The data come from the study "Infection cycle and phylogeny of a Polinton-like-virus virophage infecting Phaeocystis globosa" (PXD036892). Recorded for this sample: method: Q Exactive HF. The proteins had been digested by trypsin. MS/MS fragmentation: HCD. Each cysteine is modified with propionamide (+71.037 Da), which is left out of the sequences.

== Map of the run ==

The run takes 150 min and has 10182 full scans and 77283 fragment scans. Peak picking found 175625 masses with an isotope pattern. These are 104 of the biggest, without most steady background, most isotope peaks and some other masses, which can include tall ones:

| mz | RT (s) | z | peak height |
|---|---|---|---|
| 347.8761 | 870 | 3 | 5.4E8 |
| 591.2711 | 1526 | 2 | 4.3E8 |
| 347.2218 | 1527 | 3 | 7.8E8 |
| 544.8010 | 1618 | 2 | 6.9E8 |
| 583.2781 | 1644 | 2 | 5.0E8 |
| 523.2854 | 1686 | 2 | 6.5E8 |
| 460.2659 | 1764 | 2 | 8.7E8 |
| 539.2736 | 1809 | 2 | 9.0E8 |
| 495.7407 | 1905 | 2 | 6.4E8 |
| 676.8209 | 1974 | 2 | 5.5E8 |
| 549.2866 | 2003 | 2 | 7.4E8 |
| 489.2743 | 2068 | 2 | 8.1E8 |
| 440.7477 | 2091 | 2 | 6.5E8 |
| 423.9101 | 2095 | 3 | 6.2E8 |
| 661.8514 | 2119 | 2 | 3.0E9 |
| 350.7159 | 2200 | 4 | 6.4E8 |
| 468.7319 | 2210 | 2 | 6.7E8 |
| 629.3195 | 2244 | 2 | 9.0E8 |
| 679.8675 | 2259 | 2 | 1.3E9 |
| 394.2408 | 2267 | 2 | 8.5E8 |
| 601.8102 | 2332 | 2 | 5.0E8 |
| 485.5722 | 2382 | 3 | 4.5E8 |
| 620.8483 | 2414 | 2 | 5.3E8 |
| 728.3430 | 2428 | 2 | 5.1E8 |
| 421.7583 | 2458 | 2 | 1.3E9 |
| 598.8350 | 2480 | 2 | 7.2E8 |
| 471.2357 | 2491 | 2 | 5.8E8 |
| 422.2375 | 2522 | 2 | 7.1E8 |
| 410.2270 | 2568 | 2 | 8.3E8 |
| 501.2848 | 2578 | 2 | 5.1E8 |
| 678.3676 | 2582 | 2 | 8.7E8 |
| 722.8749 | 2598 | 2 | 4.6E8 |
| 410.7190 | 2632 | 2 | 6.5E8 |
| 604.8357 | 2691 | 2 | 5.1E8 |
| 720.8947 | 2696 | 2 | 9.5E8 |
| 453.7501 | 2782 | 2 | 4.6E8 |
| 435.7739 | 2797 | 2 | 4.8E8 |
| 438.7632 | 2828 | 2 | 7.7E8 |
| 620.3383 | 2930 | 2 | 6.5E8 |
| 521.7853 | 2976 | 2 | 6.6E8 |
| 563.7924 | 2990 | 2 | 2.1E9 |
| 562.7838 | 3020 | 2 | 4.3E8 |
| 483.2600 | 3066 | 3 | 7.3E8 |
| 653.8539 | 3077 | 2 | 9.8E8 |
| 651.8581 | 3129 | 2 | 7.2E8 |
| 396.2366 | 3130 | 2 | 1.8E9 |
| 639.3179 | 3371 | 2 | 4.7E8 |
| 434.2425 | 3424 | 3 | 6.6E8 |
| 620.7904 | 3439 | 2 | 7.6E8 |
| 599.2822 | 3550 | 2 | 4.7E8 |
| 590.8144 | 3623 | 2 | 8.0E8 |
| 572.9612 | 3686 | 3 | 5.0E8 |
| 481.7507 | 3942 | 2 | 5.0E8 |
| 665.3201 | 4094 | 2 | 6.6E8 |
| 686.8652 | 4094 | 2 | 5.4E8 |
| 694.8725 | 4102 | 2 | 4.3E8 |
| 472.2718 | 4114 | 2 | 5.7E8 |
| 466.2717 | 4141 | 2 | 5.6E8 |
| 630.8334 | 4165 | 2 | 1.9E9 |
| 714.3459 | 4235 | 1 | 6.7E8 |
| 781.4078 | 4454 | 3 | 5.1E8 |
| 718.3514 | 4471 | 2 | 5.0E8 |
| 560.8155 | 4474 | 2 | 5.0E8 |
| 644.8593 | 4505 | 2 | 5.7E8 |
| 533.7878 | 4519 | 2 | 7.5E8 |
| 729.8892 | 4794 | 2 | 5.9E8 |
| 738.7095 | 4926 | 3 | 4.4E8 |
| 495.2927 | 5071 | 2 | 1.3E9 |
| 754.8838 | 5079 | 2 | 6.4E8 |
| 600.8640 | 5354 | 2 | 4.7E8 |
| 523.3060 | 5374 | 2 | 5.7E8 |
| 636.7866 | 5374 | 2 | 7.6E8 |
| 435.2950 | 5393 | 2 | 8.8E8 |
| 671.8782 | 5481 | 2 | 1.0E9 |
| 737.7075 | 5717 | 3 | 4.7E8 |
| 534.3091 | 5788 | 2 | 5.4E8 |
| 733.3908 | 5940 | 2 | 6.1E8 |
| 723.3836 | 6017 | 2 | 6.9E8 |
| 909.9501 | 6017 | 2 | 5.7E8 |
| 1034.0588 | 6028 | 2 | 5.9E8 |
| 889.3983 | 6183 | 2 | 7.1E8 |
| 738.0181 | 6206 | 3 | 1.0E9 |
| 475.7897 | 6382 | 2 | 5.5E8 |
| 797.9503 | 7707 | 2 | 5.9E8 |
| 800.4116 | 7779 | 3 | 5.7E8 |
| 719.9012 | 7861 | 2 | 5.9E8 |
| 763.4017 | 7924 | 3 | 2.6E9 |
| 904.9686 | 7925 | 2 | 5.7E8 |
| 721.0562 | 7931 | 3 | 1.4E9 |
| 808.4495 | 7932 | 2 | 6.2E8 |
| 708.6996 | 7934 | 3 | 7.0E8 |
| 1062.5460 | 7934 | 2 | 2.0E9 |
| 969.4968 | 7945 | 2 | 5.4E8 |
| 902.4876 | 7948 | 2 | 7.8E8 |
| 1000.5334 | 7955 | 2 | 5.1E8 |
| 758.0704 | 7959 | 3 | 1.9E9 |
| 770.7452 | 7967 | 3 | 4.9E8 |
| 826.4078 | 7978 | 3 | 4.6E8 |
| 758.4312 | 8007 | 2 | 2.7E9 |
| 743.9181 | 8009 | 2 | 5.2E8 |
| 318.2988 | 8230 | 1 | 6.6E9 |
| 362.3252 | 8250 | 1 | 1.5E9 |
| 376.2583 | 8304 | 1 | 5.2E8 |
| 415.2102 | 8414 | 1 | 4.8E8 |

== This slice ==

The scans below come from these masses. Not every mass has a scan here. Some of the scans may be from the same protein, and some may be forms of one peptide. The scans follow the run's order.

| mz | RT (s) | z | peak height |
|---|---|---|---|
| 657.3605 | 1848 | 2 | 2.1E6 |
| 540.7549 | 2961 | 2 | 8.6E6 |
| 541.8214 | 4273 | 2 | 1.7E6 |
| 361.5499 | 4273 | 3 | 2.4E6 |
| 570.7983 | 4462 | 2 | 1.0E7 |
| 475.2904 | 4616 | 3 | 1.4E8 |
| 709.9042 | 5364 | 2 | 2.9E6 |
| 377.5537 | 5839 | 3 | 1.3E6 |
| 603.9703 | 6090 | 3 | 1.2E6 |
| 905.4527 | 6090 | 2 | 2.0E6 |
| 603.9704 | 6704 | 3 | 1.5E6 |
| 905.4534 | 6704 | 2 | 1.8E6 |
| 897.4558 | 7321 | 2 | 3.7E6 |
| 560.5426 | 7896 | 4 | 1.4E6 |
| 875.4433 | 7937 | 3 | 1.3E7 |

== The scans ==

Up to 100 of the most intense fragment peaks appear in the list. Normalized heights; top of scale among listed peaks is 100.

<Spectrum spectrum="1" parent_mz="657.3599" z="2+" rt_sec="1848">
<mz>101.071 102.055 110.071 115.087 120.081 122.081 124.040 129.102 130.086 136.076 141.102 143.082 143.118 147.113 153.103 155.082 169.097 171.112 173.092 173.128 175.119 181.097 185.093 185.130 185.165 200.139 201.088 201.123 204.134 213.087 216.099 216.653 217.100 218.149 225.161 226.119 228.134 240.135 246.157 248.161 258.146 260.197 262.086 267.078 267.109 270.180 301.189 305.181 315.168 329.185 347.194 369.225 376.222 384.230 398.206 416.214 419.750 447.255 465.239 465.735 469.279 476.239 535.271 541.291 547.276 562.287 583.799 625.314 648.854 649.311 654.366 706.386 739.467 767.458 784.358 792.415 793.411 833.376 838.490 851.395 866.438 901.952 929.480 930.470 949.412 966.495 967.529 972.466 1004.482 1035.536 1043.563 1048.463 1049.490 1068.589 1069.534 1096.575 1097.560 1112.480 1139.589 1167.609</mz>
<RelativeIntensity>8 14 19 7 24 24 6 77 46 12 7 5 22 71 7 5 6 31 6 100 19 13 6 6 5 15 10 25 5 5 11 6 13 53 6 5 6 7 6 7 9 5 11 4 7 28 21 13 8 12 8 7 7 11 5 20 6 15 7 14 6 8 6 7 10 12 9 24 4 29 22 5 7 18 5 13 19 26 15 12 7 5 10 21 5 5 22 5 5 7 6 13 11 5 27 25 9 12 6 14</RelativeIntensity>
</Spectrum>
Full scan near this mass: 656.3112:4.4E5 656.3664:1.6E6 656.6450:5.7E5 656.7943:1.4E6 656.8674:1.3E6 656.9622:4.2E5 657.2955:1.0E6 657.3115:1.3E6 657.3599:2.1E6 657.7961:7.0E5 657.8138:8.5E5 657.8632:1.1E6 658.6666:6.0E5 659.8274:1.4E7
Matched peaks:
ion	m/z
y1	147.113
y2	218.149
y3	347.194
y4	476.239
y5	547.276
b5	541.291
b6	654.366
b7	767.458
b7²⁺	384.230
b8	838.490
b8²⁺	419.750
b9	967.529
b10	1096.575
b11	1167.609
y1-H2O	129.102
y1-NH3	130.086
y2-H2O	200.139
y2-NH3	201.123
y3-H2O	329.185
y11-H2O	1139.589
precursor-NH3²⁺	648.854
imm. Q	101.071
imm. E	102.055
Hits:
  RQAANIIAEEAK: secure, 99%

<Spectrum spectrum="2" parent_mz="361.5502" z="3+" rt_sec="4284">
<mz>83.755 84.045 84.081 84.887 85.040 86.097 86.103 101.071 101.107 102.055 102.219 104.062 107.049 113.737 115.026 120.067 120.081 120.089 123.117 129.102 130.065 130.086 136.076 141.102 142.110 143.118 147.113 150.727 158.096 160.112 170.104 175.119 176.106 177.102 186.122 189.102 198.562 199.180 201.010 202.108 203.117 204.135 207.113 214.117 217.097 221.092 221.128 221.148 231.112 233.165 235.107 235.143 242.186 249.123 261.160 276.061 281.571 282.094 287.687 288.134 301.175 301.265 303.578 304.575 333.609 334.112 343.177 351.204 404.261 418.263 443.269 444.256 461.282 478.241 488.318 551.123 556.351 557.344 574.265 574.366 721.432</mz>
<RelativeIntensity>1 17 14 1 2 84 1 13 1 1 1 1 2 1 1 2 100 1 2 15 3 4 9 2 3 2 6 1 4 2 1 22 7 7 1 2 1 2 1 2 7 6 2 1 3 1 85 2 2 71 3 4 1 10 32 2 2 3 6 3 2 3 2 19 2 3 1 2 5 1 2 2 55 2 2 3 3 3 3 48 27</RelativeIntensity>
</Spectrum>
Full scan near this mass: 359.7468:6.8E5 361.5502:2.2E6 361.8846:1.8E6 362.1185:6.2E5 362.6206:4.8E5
Matched peaks:
ion	m/z
y1	175.119
y3	404.261
y4	461.282
y5	574.366
y5²⁺	287.687
y6	721.432
b2	249.123
y4-H2O	443.269
y4-NH3	444.256
y5-H2O	556.351
y5-NH3	557.344
b2-H2O	231.112
a2	221.128
int(FL-CO)	233.165
int(FL)	261.160
imm. K-NH3	84.081
imm. L/I	86.097
imm. K	101.107
imm. F	120.081
Hits:
  TFLFIGTKR: secure, 99%

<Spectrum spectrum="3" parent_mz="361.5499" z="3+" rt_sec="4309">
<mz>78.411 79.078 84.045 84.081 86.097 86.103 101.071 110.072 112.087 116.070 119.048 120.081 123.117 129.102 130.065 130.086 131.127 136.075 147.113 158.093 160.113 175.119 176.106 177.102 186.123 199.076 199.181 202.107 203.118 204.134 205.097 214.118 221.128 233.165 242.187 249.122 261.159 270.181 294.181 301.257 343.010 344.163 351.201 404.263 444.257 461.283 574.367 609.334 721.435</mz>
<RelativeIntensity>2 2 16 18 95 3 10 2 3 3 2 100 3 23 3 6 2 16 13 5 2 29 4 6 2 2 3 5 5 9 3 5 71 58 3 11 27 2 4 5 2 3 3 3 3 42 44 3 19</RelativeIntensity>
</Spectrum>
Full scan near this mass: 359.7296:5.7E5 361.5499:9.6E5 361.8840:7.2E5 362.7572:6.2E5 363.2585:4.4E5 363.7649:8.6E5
Same precursor as scan 2 and at about the same time. Shared peaks include that scan's b2, y1, y3, y4, y5 and y6.
Matched peaks:
ion	m/z
y1	175.119
y3	404.263
y4	461.283
y5	574.367
y6	721.435
b2	249.122
y1-NH3	158.093
y4-NH3	444.257
a2	221.128
int(FL-CO)	233.165
int(FL)	261.159
imm. K-NH3	84.081
imm. L/I	86.097
imm. R-NH3	112.087
imm. F	120.081
Hits:
  TFLFIGTKR: secure, 99%

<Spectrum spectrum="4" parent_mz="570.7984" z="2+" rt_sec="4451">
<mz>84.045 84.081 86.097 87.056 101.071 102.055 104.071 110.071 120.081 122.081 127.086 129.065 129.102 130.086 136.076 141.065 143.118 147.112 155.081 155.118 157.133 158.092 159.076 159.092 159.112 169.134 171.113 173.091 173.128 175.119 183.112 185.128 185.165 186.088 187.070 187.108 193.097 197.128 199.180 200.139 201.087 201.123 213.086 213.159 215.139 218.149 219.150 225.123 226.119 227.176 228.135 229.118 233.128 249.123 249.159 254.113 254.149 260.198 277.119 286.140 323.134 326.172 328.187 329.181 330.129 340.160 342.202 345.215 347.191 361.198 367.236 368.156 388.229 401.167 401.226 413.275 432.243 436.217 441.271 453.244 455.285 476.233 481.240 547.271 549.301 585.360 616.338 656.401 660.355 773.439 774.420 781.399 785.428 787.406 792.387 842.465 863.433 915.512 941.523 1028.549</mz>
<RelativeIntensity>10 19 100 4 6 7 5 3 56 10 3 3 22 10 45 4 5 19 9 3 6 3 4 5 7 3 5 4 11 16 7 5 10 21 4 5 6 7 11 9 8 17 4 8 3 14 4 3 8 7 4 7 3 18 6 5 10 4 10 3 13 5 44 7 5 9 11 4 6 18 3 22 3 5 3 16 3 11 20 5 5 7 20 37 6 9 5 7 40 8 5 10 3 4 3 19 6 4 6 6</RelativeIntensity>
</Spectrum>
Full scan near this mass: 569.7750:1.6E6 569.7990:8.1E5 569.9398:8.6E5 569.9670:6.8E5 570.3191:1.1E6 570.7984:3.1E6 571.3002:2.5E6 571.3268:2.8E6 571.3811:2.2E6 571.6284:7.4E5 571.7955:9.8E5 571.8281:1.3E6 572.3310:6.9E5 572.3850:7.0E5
Compared with scan 1, the neutral mass is about 173.12 Da lighter. Shared peaks include scan 1's y1, y2, y3, y4 and y5. Moved by the same mass: that scan's b6 to 481.240 (b5 here).
Matched peaks:
ion	m/z
y1	147.112
y2	218.149
y3	347.191
y4	476.233
y5	547.271
y6	660.355
y7	773.439
b3	254.113
b4	368.156
b5	481.240
y1-H2O	129.102
y1-NH3	130.086
y2-H2O	200.139
y2-NH3	201.123
y3-H2O	329.181
a1	84.045
a2	155.081
a3	226.119
a4	340.160
a5	453.244
int(AEE)	330.129
int(AEEA)	401.167
imm. K-NH3	84.081
imm. L/I	86.097
imm. N	87.056
imm. Q	101.071
imm. E	102.055
Hits:
  [Gln->pyro-Glu]-QAANIIAEEAK: secure, 99%

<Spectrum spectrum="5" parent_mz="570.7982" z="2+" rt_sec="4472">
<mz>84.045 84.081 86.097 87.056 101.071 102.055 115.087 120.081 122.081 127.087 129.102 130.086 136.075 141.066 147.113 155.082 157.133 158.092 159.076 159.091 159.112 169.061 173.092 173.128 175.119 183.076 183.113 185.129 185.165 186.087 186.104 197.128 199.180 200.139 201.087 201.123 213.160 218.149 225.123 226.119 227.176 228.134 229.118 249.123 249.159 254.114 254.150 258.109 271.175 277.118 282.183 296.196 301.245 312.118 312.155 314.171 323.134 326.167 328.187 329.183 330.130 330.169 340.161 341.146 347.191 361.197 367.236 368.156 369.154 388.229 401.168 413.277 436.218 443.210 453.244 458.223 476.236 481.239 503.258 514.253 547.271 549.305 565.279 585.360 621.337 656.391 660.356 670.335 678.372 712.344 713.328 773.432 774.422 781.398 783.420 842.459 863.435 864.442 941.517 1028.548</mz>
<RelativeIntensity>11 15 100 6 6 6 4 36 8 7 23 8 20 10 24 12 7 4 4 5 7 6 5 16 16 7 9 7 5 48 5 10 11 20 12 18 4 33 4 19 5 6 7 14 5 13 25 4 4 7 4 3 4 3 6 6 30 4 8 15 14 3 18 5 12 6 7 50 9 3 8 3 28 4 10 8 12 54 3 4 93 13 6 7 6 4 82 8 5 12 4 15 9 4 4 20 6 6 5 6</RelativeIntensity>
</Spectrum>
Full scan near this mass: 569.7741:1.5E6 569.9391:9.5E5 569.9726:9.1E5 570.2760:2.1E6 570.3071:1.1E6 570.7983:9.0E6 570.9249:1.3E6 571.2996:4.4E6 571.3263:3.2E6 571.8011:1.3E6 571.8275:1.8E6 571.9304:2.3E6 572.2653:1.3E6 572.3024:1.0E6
Same precursor as scan 4 and at about the same time. Recurring here: that scan's b5, y1, y2, y3, y4, y5, y6 and y7.
Matched peaks:
ion	m/z
y1	147.113
y2	218.149
y3	347.191
y4	476.236
y5	547.271
y6	660.356
y7	773.432
b2	183.076
b3	254.114
b4	368.156
b5	481.239
y1-H2O	129.102
y1-NH3	130.086
y2-H2O	200.139
y2-NH3	201.123
y3-H2O	329.183
y3-NH3	330.169
y4-H2O	458.223
a1	84.045
a2	155.082
a3	226.119
a4	340.161
a5	453.244
int(IA-CO)	157.133
int(AN-CO)	158.092
int(AE-CO)	173.092
int(IA)	185.129
int(AN)	186.087
int(II-CO)	199.180
int(AE)	201.087
int(II)	227.176
int(NI)	228.134
int(AEE-H2O)	312.118
int(IAE)	314.171
int(AEE)	330.130
int(AEEA)	401.168
int(IAEE)	443.210
imm. K-NH3	84.081
imm. L/I	86.097
imm. N	87.056
imm. Q	101.071
imm. E	102.055
Hits:
  [Gln->pyro-Glu]-QAANIIAEEAK: secure, 99%

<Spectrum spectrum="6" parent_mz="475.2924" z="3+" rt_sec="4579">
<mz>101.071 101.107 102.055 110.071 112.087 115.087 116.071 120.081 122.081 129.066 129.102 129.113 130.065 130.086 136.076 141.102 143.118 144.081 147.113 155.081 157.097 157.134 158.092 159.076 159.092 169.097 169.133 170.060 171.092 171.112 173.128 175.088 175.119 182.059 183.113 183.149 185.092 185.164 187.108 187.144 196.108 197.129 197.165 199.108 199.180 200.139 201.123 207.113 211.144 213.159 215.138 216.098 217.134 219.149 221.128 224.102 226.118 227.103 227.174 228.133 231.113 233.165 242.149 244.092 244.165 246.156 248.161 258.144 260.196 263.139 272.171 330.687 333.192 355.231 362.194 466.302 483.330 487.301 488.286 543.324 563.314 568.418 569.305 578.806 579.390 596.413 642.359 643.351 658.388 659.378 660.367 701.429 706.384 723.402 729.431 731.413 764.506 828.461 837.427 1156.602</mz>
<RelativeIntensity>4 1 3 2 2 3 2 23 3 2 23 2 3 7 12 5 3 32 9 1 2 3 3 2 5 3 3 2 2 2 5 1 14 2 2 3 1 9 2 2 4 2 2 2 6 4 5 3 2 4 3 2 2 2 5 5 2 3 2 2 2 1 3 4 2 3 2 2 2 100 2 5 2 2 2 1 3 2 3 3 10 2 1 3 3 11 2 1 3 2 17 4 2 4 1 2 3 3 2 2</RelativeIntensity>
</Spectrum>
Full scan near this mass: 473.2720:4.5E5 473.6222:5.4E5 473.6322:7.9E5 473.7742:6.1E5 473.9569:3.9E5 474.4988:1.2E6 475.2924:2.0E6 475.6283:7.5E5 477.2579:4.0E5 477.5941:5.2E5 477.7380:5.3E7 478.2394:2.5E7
Matched peaks:
ion	m/z
y1	175.119
y5	563.314
y6	660.367
y6²⁺	330.687
y7	731.413
y8	828.461
b4	483.330
b5	596.413
b7	764.506
y1-NH3	158.092
y6-H2O	642.359
b3-H2O²⁺	169.133
b4-NH3	466.302
b4-H2O²⁺	233.165
b5-NH3	579.390
a1	101.107
a5	568.418
imm. Q	101.071
imm. R-NH3	112.087
imm. R	129.113
Hits:
  KLLQLPAPSTSLR: secure, 99%

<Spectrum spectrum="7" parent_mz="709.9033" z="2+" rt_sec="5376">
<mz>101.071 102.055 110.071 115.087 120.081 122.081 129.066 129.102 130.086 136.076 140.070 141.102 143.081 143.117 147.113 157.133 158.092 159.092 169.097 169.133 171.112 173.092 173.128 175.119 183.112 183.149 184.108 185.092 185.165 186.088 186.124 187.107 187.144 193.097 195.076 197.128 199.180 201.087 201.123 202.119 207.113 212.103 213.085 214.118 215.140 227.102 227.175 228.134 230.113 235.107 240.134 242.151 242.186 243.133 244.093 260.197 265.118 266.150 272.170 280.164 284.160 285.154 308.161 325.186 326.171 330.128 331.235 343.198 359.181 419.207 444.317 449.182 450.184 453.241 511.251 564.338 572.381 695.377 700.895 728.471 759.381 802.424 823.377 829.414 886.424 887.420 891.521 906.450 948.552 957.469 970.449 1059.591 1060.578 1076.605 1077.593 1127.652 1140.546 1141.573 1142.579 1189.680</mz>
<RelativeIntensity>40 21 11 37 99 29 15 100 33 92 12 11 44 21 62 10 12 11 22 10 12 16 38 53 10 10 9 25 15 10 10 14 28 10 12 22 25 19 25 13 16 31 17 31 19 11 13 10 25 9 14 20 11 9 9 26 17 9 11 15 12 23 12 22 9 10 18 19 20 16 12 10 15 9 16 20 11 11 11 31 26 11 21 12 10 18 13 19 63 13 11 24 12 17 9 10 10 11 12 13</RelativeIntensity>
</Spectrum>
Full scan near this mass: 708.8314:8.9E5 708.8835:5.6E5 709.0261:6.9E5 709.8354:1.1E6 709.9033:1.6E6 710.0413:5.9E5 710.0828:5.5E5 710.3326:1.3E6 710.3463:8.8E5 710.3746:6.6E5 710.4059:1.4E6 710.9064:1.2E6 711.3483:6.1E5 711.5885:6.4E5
Matched peaks:
ion	m/z
y1	147.113
y2	260.197
y3	331.235
y4	444.317
y5	572.381
y7	728.471
y8	891.521
y9	948.552
y10	1076.605
y11	1189.680
b2	230.113
b3	343.198
y1-H2O	129.102
y1-NH3	130.086
y2-H2O	242.186
y10-NH3	1059.591
b2-H2O	212.103
b2-NH3	213.085
b3-H2O	325.186
b3-NH3	326.171
b4-H2O	453.241
b5-NH3	511.251
b8-H2O	829.414
b9-H2O	957.469
b11-NH3	1142.579
a1	101.071
a2	202.119
precursor-H2O²⁺	700.895
int(GVQ)	285.154
imm. Y	136.076
Hits:
  QTLQGYGVQLAIK: secure, 99%

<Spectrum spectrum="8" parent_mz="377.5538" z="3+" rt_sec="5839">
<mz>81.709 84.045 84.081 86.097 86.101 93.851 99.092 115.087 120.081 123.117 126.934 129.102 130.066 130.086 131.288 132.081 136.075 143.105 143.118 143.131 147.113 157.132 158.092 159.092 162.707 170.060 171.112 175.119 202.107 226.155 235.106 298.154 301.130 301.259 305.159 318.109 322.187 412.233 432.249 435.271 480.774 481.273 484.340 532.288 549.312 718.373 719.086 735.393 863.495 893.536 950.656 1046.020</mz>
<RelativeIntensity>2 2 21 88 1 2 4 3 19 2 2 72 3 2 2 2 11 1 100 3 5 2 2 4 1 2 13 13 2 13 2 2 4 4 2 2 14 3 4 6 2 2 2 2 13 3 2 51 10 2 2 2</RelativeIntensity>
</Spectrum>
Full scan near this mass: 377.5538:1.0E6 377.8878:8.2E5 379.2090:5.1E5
Matched peaks:
ion	m/z
y1	175.119
y2	322.187
y3	435.271
y4	549.312
y5	735.393
y6	863.495
y6²⁺	432.249
y7²⁺	480.774
b2	171.112
y1-NH3	158.092
y2-NH3	305.159
y4-NH3	532.288
y5-NH3	718.373
a2	143.118
int(PK)	226.155
int(WN)	301.130
int(PKW)	412.233
imm. K-NH3	84.081
imm. L/I	86.097
imm. F	120.081
imm. W	159.092
y7²⁺ 13C	481.273
Hits:
  GLPKWNLFR: secure, 99%

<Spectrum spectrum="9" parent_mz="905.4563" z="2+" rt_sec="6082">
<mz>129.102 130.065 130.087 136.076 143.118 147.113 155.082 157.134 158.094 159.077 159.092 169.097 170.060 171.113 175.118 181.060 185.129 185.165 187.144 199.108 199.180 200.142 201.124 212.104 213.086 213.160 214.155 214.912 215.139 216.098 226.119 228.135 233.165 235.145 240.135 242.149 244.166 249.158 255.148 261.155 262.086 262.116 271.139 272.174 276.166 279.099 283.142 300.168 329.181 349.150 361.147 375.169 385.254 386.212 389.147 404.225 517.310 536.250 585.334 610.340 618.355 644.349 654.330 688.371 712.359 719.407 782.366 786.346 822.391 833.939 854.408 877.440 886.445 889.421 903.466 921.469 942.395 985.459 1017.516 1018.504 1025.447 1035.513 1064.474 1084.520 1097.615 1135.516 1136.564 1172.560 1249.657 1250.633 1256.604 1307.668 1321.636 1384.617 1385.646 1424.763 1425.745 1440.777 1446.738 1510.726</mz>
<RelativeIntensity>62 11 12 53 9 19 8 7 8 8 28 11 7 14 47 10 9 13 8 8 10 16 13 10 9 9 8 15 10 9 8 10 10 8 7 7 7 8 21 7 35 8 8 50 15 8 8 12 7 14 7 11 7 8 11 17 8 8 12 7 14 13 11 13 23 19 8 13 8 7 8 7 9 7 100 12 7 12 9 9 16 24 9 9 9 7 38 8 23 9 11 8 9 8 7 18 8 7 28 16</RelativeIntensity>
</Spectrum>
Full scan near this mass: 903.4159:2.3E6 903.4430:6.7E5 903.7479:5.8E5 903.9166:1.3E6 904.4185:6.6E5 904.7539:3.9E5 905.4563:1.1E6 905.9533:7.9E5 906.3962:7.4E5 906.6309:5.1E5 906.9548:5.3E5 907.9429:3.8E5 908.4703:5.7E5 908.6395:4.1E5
Matched peaks:
ion	m/z
y1	175.118
y2	276.166
y3	404.225
y4	517.310
y5	618.355
y6	719.407
y7	921.469
y8	1035.513
y9	1136.564
y10	1249.657
y13	1510.726
b2	300.168
b8	889.421
y1-NH3	158.094
y3-H2O	386.212
y7-H2O	903.466
y8-H2O	1017.516
y8-NH3	1018.504
y13-CH4SO	1446.738
a2	272.174
int(LGG)	228.135
int(GGM[Oxidation])	262.086
int(LTN)	329.181
int(LGGM[Oxidation])	375.169
imm. W	159.092
Hits:
  WLGGM[Oxidation]LTNW[Oxidation]TTLQTR: probable, 90%

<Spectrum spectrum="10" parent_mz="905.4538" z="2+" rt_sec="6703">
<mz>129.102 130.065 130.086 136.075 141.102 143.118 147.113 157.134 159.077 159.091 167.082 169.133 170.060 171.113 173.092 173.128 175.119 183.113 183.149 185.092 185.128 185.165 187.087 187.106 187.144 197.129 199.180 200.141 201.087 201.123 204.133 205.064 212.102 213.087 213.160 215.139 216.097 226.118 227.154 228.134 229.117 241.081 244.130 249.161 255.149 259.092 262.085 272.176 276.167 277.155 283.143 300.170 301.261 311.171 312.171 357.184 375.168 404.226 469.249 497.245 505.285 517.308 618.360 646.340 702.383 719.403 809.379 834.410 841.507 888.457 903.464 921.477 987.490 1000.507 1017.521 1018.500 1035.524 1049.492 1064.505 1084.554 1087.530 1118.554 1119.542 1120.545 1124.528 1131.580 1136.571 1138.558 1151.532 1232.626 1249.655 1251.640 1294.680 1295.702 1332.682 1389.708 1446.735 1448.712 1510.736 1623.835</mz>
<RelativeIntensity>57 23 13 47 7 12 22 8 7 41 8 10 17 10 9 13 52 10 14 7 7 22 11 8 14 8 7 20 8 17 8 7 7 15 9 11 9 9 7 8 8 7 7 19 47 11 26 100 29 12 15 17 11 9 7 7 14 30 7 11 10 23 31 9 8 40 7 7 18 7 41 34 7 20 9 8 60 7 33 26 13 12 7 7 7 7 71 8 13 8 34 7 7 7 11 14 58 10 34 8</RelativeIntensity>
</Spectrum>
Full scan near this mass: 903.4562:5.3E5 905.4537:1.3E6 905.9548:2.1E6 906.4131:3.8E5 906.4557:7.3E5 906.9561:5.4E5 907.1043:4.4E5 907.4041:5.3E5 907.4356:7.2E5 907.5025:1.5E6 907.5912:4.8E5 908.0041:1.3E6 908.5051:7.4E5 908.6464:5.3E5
Same precursor as scan 9, but 10 min later. Recurring here: that scan's y4, y5, y6, y7, y8, y9, y10 and y13.
Matched peaks:
ion	m/z
y1	175.119
y2	276.167
y3	404.226
y4	517.308
y5	618.360
y6	719.403
y7	921.477
y8	1035.524
y9	1136.571
y10	1249.655
y13	1510.736
y14	1623.835
b2	300.170
y6-NH3	702.383
y7-H2O	903.464
y8-H2O	1017.521
y8-NH3	1018.500
y9-H2O	1118.554
y9-NH3	1119.542
y10-NH3	1232.626
y12-CH4SO	1389.708
y13-CH4SO	1446.735
a2	272.176
int(LGG)	228.134
int(GGM[Oxidation])	262.085
int(LGGM[Oxidation])	375.168
imm. W	159.091
y9-NH3 13C	1120.545
Hits:
  WLGGM[Oxidation]LTNW[Oxidation]TTLQTR: probable, 90%

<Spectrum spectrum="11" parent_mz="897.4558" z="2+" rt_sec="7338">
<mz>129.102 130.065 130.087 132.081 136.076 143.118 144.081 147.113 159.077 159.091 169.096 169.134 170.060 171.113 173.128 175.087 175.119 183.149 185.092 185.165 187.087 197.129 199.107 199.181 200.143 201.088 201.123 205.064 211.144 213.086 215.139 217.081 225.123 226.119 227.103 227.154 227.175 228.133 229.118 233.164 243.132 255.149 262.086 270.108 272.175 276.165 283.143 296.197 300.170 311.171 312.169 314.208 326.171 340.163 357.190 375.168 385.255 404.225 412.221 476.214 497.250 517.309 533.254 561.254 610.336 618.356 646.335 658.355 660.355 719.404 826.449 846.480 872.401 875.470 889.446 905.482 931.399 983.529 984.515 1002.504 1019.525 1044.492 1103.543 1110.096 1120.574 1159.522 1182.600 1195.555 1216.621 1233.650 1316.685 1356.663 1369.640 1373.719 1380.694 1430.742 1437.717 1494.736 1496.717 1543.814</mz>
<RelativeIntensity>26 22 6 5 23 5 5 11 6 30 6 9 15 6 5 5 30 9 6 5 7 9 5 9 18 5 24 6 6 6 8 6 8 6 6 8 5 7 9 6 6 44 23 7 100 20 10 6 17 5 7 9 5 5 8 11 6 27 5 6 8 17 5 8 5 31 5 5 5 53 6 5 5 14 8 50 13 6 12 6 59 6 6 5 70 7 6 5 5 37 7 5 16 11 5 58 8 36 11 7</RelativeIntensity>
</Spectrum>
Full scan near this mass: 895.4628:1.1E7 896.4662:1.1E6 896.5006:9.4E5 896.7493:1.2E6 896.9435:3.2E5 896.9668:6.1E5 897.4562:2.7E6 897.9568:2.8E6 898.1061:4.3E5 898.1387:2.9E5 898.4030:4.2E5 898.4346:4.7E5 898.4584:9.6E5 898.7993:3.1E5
Compared with scan 10, this peptide measures about 16.00 Da lighter. Recurring here: scan 10's b2, y1, y2, y3, y4, y5 and y6. Shifted by that mass: that scan's y7 to 905.482, y8 to 1019.525, y9 to 1120.574, y10 to 1233.650, y13 to 1494.736.
Matched peaks:
ion	m/z
y1	175.119
y2	276.165
y3	404.225
y4	517.309
y5	618.356
y6	719.404
y7	905.482
y8	1019.525
y9	1120.574
y10	1233.650
y11	1380.694
y12	1437.717
y13	1494.736
b2	300.170
b3	357.190
b5	561.254
y8-NH3	1002.504
y9-NH3	1103.543
y10-NH3	1216.621
y11-CH4SO	1316.685
y12-CH4SO	1373.719
y13-CH4SO	1430.742
y14-CH4SO	1543.814
b5-CH4SO	497.250
b6-CH4SO	610.336
b8-NH3	872.401
b10-NH3	1159.522
a2	272.175
a5	533.254
int(LG-CO)	143.118
int(LG)	171.113
int(LT-H2O)	197.129
int(GM[Oxidation])	205.064
int(LT)	215.139
int(LGG)	228.133
int(GGM[Oxidation])	262.086
int(LGGM[Oxidation])	375.168
int(M[Oxidation]LTN)	476.214
imm. W	159.091
Hits:
  WLGGM[Oxidation]LTNWTTLQTR: secure, 99%

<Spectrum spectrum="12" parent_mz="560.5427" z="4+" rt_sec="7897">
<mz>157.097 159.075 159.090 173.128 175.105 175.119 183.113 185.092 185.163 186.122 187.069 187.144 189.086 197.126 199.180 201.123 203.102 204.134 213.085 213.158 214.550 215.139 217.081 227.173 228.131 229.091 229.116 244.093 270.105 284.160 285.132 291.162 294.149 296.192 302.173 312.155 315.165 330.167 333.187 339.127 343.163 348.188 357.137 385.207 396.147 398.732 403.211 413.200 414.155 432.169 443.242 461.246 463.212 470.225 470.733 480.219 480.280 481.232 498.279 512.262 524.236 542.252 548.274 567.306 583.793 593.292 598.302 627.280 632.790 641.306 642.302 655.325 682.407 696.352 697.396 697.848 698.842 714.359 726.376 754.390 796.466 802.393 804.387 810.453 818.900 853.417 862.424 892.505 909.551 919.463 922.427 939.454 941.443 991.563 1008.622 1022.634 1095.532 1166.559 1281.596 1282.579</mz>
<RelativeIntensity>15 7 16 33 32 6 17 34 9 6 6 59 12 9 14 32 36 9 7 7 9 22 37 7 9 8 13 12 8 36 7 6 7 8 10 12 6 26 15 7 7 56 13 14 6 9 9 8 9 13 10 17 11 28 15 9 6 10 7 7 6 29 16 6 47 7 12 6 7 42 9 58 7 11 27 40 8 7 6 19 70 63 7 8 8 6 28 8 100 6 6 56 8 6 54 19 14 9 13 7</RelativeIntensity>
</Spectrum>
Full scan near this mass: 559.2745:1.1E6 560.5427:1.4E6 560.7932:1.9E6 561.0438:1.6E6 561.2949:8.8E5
Matched peaks:
ion	m/z
y1	175.119
y3	333.187
y4	461.246
y5	598.302
y6	655.325
y7	802.393
y8	939.454
y8²⁺	470.225
y10	1095.532
y10²⁺	548.274
y11²⁺	583.793
y12	1281.596
y12²⁺	641.306
y13²⁺	697.848
y14²⁺	754.390
y16²⁺	862.424
b2	203.102
b3	302.173
y8-NH3	922.427
y12-NH3²⁺	632.790
y16-H2O²⁺	853.417
b2-H2O	185.092
b3-H2O	284.160
b4-H2O	385.207
b7-H2O	714.359
a2	175.105
int(AGV)	228.131
int(DAG)	244.093
int(LSE-H2O)	312.155
int(LSE)	330.167
Hits:
  TTVTLSELLDAGVHFGHQASR: secure, 99%

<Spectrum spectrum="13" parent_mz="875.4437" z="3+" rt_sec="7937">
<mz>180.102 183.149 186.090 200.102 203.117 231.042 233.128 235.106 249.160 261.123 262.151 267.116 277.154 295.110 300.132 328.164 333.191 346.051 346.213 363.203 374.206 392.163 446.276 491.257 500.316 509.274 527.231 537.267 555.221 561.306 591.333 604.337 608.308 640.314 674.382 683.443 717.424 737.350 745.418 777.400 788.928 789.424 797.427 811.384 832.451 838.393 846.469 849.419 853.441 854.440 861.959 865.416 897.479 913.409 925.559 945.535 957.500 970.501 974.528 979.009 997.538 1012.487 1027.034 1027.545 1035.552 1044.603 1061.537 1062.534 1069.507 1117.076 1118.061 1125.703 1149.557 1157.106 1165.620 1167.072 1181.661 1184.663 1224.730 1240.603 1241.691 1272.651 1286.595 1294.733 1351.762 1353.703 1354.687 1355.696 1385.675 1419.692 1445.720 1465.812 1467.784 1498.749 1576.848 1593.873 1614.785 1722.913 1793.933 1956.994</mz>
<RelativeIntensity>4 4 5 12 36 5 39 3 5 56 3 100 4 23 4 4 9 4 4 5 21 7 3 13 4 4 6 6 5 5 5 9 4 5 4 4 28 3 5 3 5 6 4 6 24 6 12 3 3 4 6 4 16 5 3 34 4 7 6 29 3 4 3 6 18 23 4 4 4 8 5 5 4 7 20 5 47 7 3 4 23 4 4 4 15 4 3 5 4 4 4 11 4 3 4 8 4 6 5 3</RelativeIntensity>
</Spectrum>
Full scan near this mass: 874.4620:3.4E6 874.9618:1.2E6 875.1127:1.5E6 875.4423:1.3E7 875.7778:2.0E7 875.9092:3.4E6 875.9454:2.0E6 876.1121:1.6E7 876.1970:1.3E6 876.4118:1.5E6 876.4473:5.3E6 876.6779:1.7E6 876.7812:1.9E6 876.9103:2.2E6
Matched peaks:
ion	m/z
y2	262.151
y3	363.203
y4	491.257
y5	604.337
y6	717.424
y7	832.451
y8	945.535
y9	1044.603
y10	1181.661
y10²⁺	591.333
y11	1294.733
y12	1351.762
y13	1465.812
y14	1593.873
y14²⁺	797.427
y15	1722.913
y15²⁺	861.959
y16	1793.933
y16²⁺	897.479
y17	1956.994
y17²⁺	979.009
y18²⁺	1035.552
y19²⁺	1117.076
y20²⁺	1165.620
b2	295.110
b3	392.163
b4	555.221
y14-NH3	1576.848
y14-NH3²⁺	788.928
y15-NH3²⁺	853.441
y17-NH3²⁺	970.501
y18-NH3²⁺	1027.034
y20-NH3²⁺	1157.106
b3-CH4SO	328.164
a2	267.116
a4	527.231
int(PY-CO)	233.128
int(YA)	235.106
int(YI-CO)	249.160
int(PY)	261.123
int(YI)	277.154
int(QNG)	300.132
int(PYI)	374.206
int(PYIY)	537.267
int(PYIYA)	608.308
int(PYIYAE)	737.350
y14-NH3²⁺ 13C	789.424
Hits:
  M[Oxidation]FPYIYAEQNGIHVIDLIQTSR: secure, 99%

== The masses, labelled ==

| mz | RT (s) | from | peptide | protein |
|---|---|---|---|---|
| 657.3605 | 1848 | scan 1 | RQAANIIAEEAK | rps2 |
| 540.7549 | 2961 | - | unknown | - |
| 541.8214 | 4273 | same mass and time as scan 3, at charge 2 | TFLFIGTKR | rps2 |
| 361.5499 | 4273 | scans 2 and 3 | TFLFIGTKR | rps2 |
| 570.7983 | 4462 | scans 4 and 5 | [Gln->pyro-Glu]-QAANIIAEEAK | rps2 |
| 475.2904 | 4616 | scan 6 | KLLQLPAPSTSLR | UDP-glucose:glycoprotein glucosyltransferase (A0A7S0NGR9) |
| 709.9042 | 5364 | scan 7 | QTLQGYGVQLAIK | UDP-glucose:glycoprotein glucosyltransferase (A0A7S0NGR9) |
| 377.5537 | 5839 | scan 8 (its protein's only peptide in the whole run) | GLPKWNLFR | Uncharacterized protein (A0A7S0E2W4) (rests on one peptide) |
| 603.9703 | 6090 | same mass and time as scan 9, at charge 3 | WLGGM[Oxidation]LTNW[Oxidation]TTLQTR | rps2 |
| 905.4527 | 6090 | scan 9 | WLGGM[Oxidation]LTNW[Oxidation]TTLQTR | rps2 |
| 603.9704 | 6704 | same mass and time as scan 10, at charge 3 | WLGGM[Oxidation]LTNW[Oxidation]TTLQTR | rps2 |
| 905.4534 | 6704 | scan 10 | WLGGM[Oxidation]LTNW[Oxidation]TTLQTR | rps2 |
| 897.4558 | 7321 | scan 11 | WLGGM[Oxidation]LTNWTTLQTR | rps2 |
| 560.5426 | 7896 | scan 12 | TTVTLSELLDAGVHFGHQASR | rps2 |
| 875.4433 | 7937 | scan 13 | M[Oxidation]FPYIYAEQNGIHVIDLIQTSR | rps2 |

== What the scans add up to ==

- Scans 1, 2, 3, 4, 5, 9, 10, 11, 12 and 13: 6 peptides of Small ribosomal subunit protein uS2c (rps2, R9ZSE2, Phaeocystis globosa). These scans cover residues 2-22, 27-48, 66-85 and 96-110 of its 229 residues.
- Scans 6 and 7: 2 peptides of UDP-glucose:glycoprotein glucosyltransferase (PANT1444_LOCUS22138, A0A7S0NGR9, Phaeocystis antarctica). These scans cover residues 260-272 and 457-469 of its 880 residues.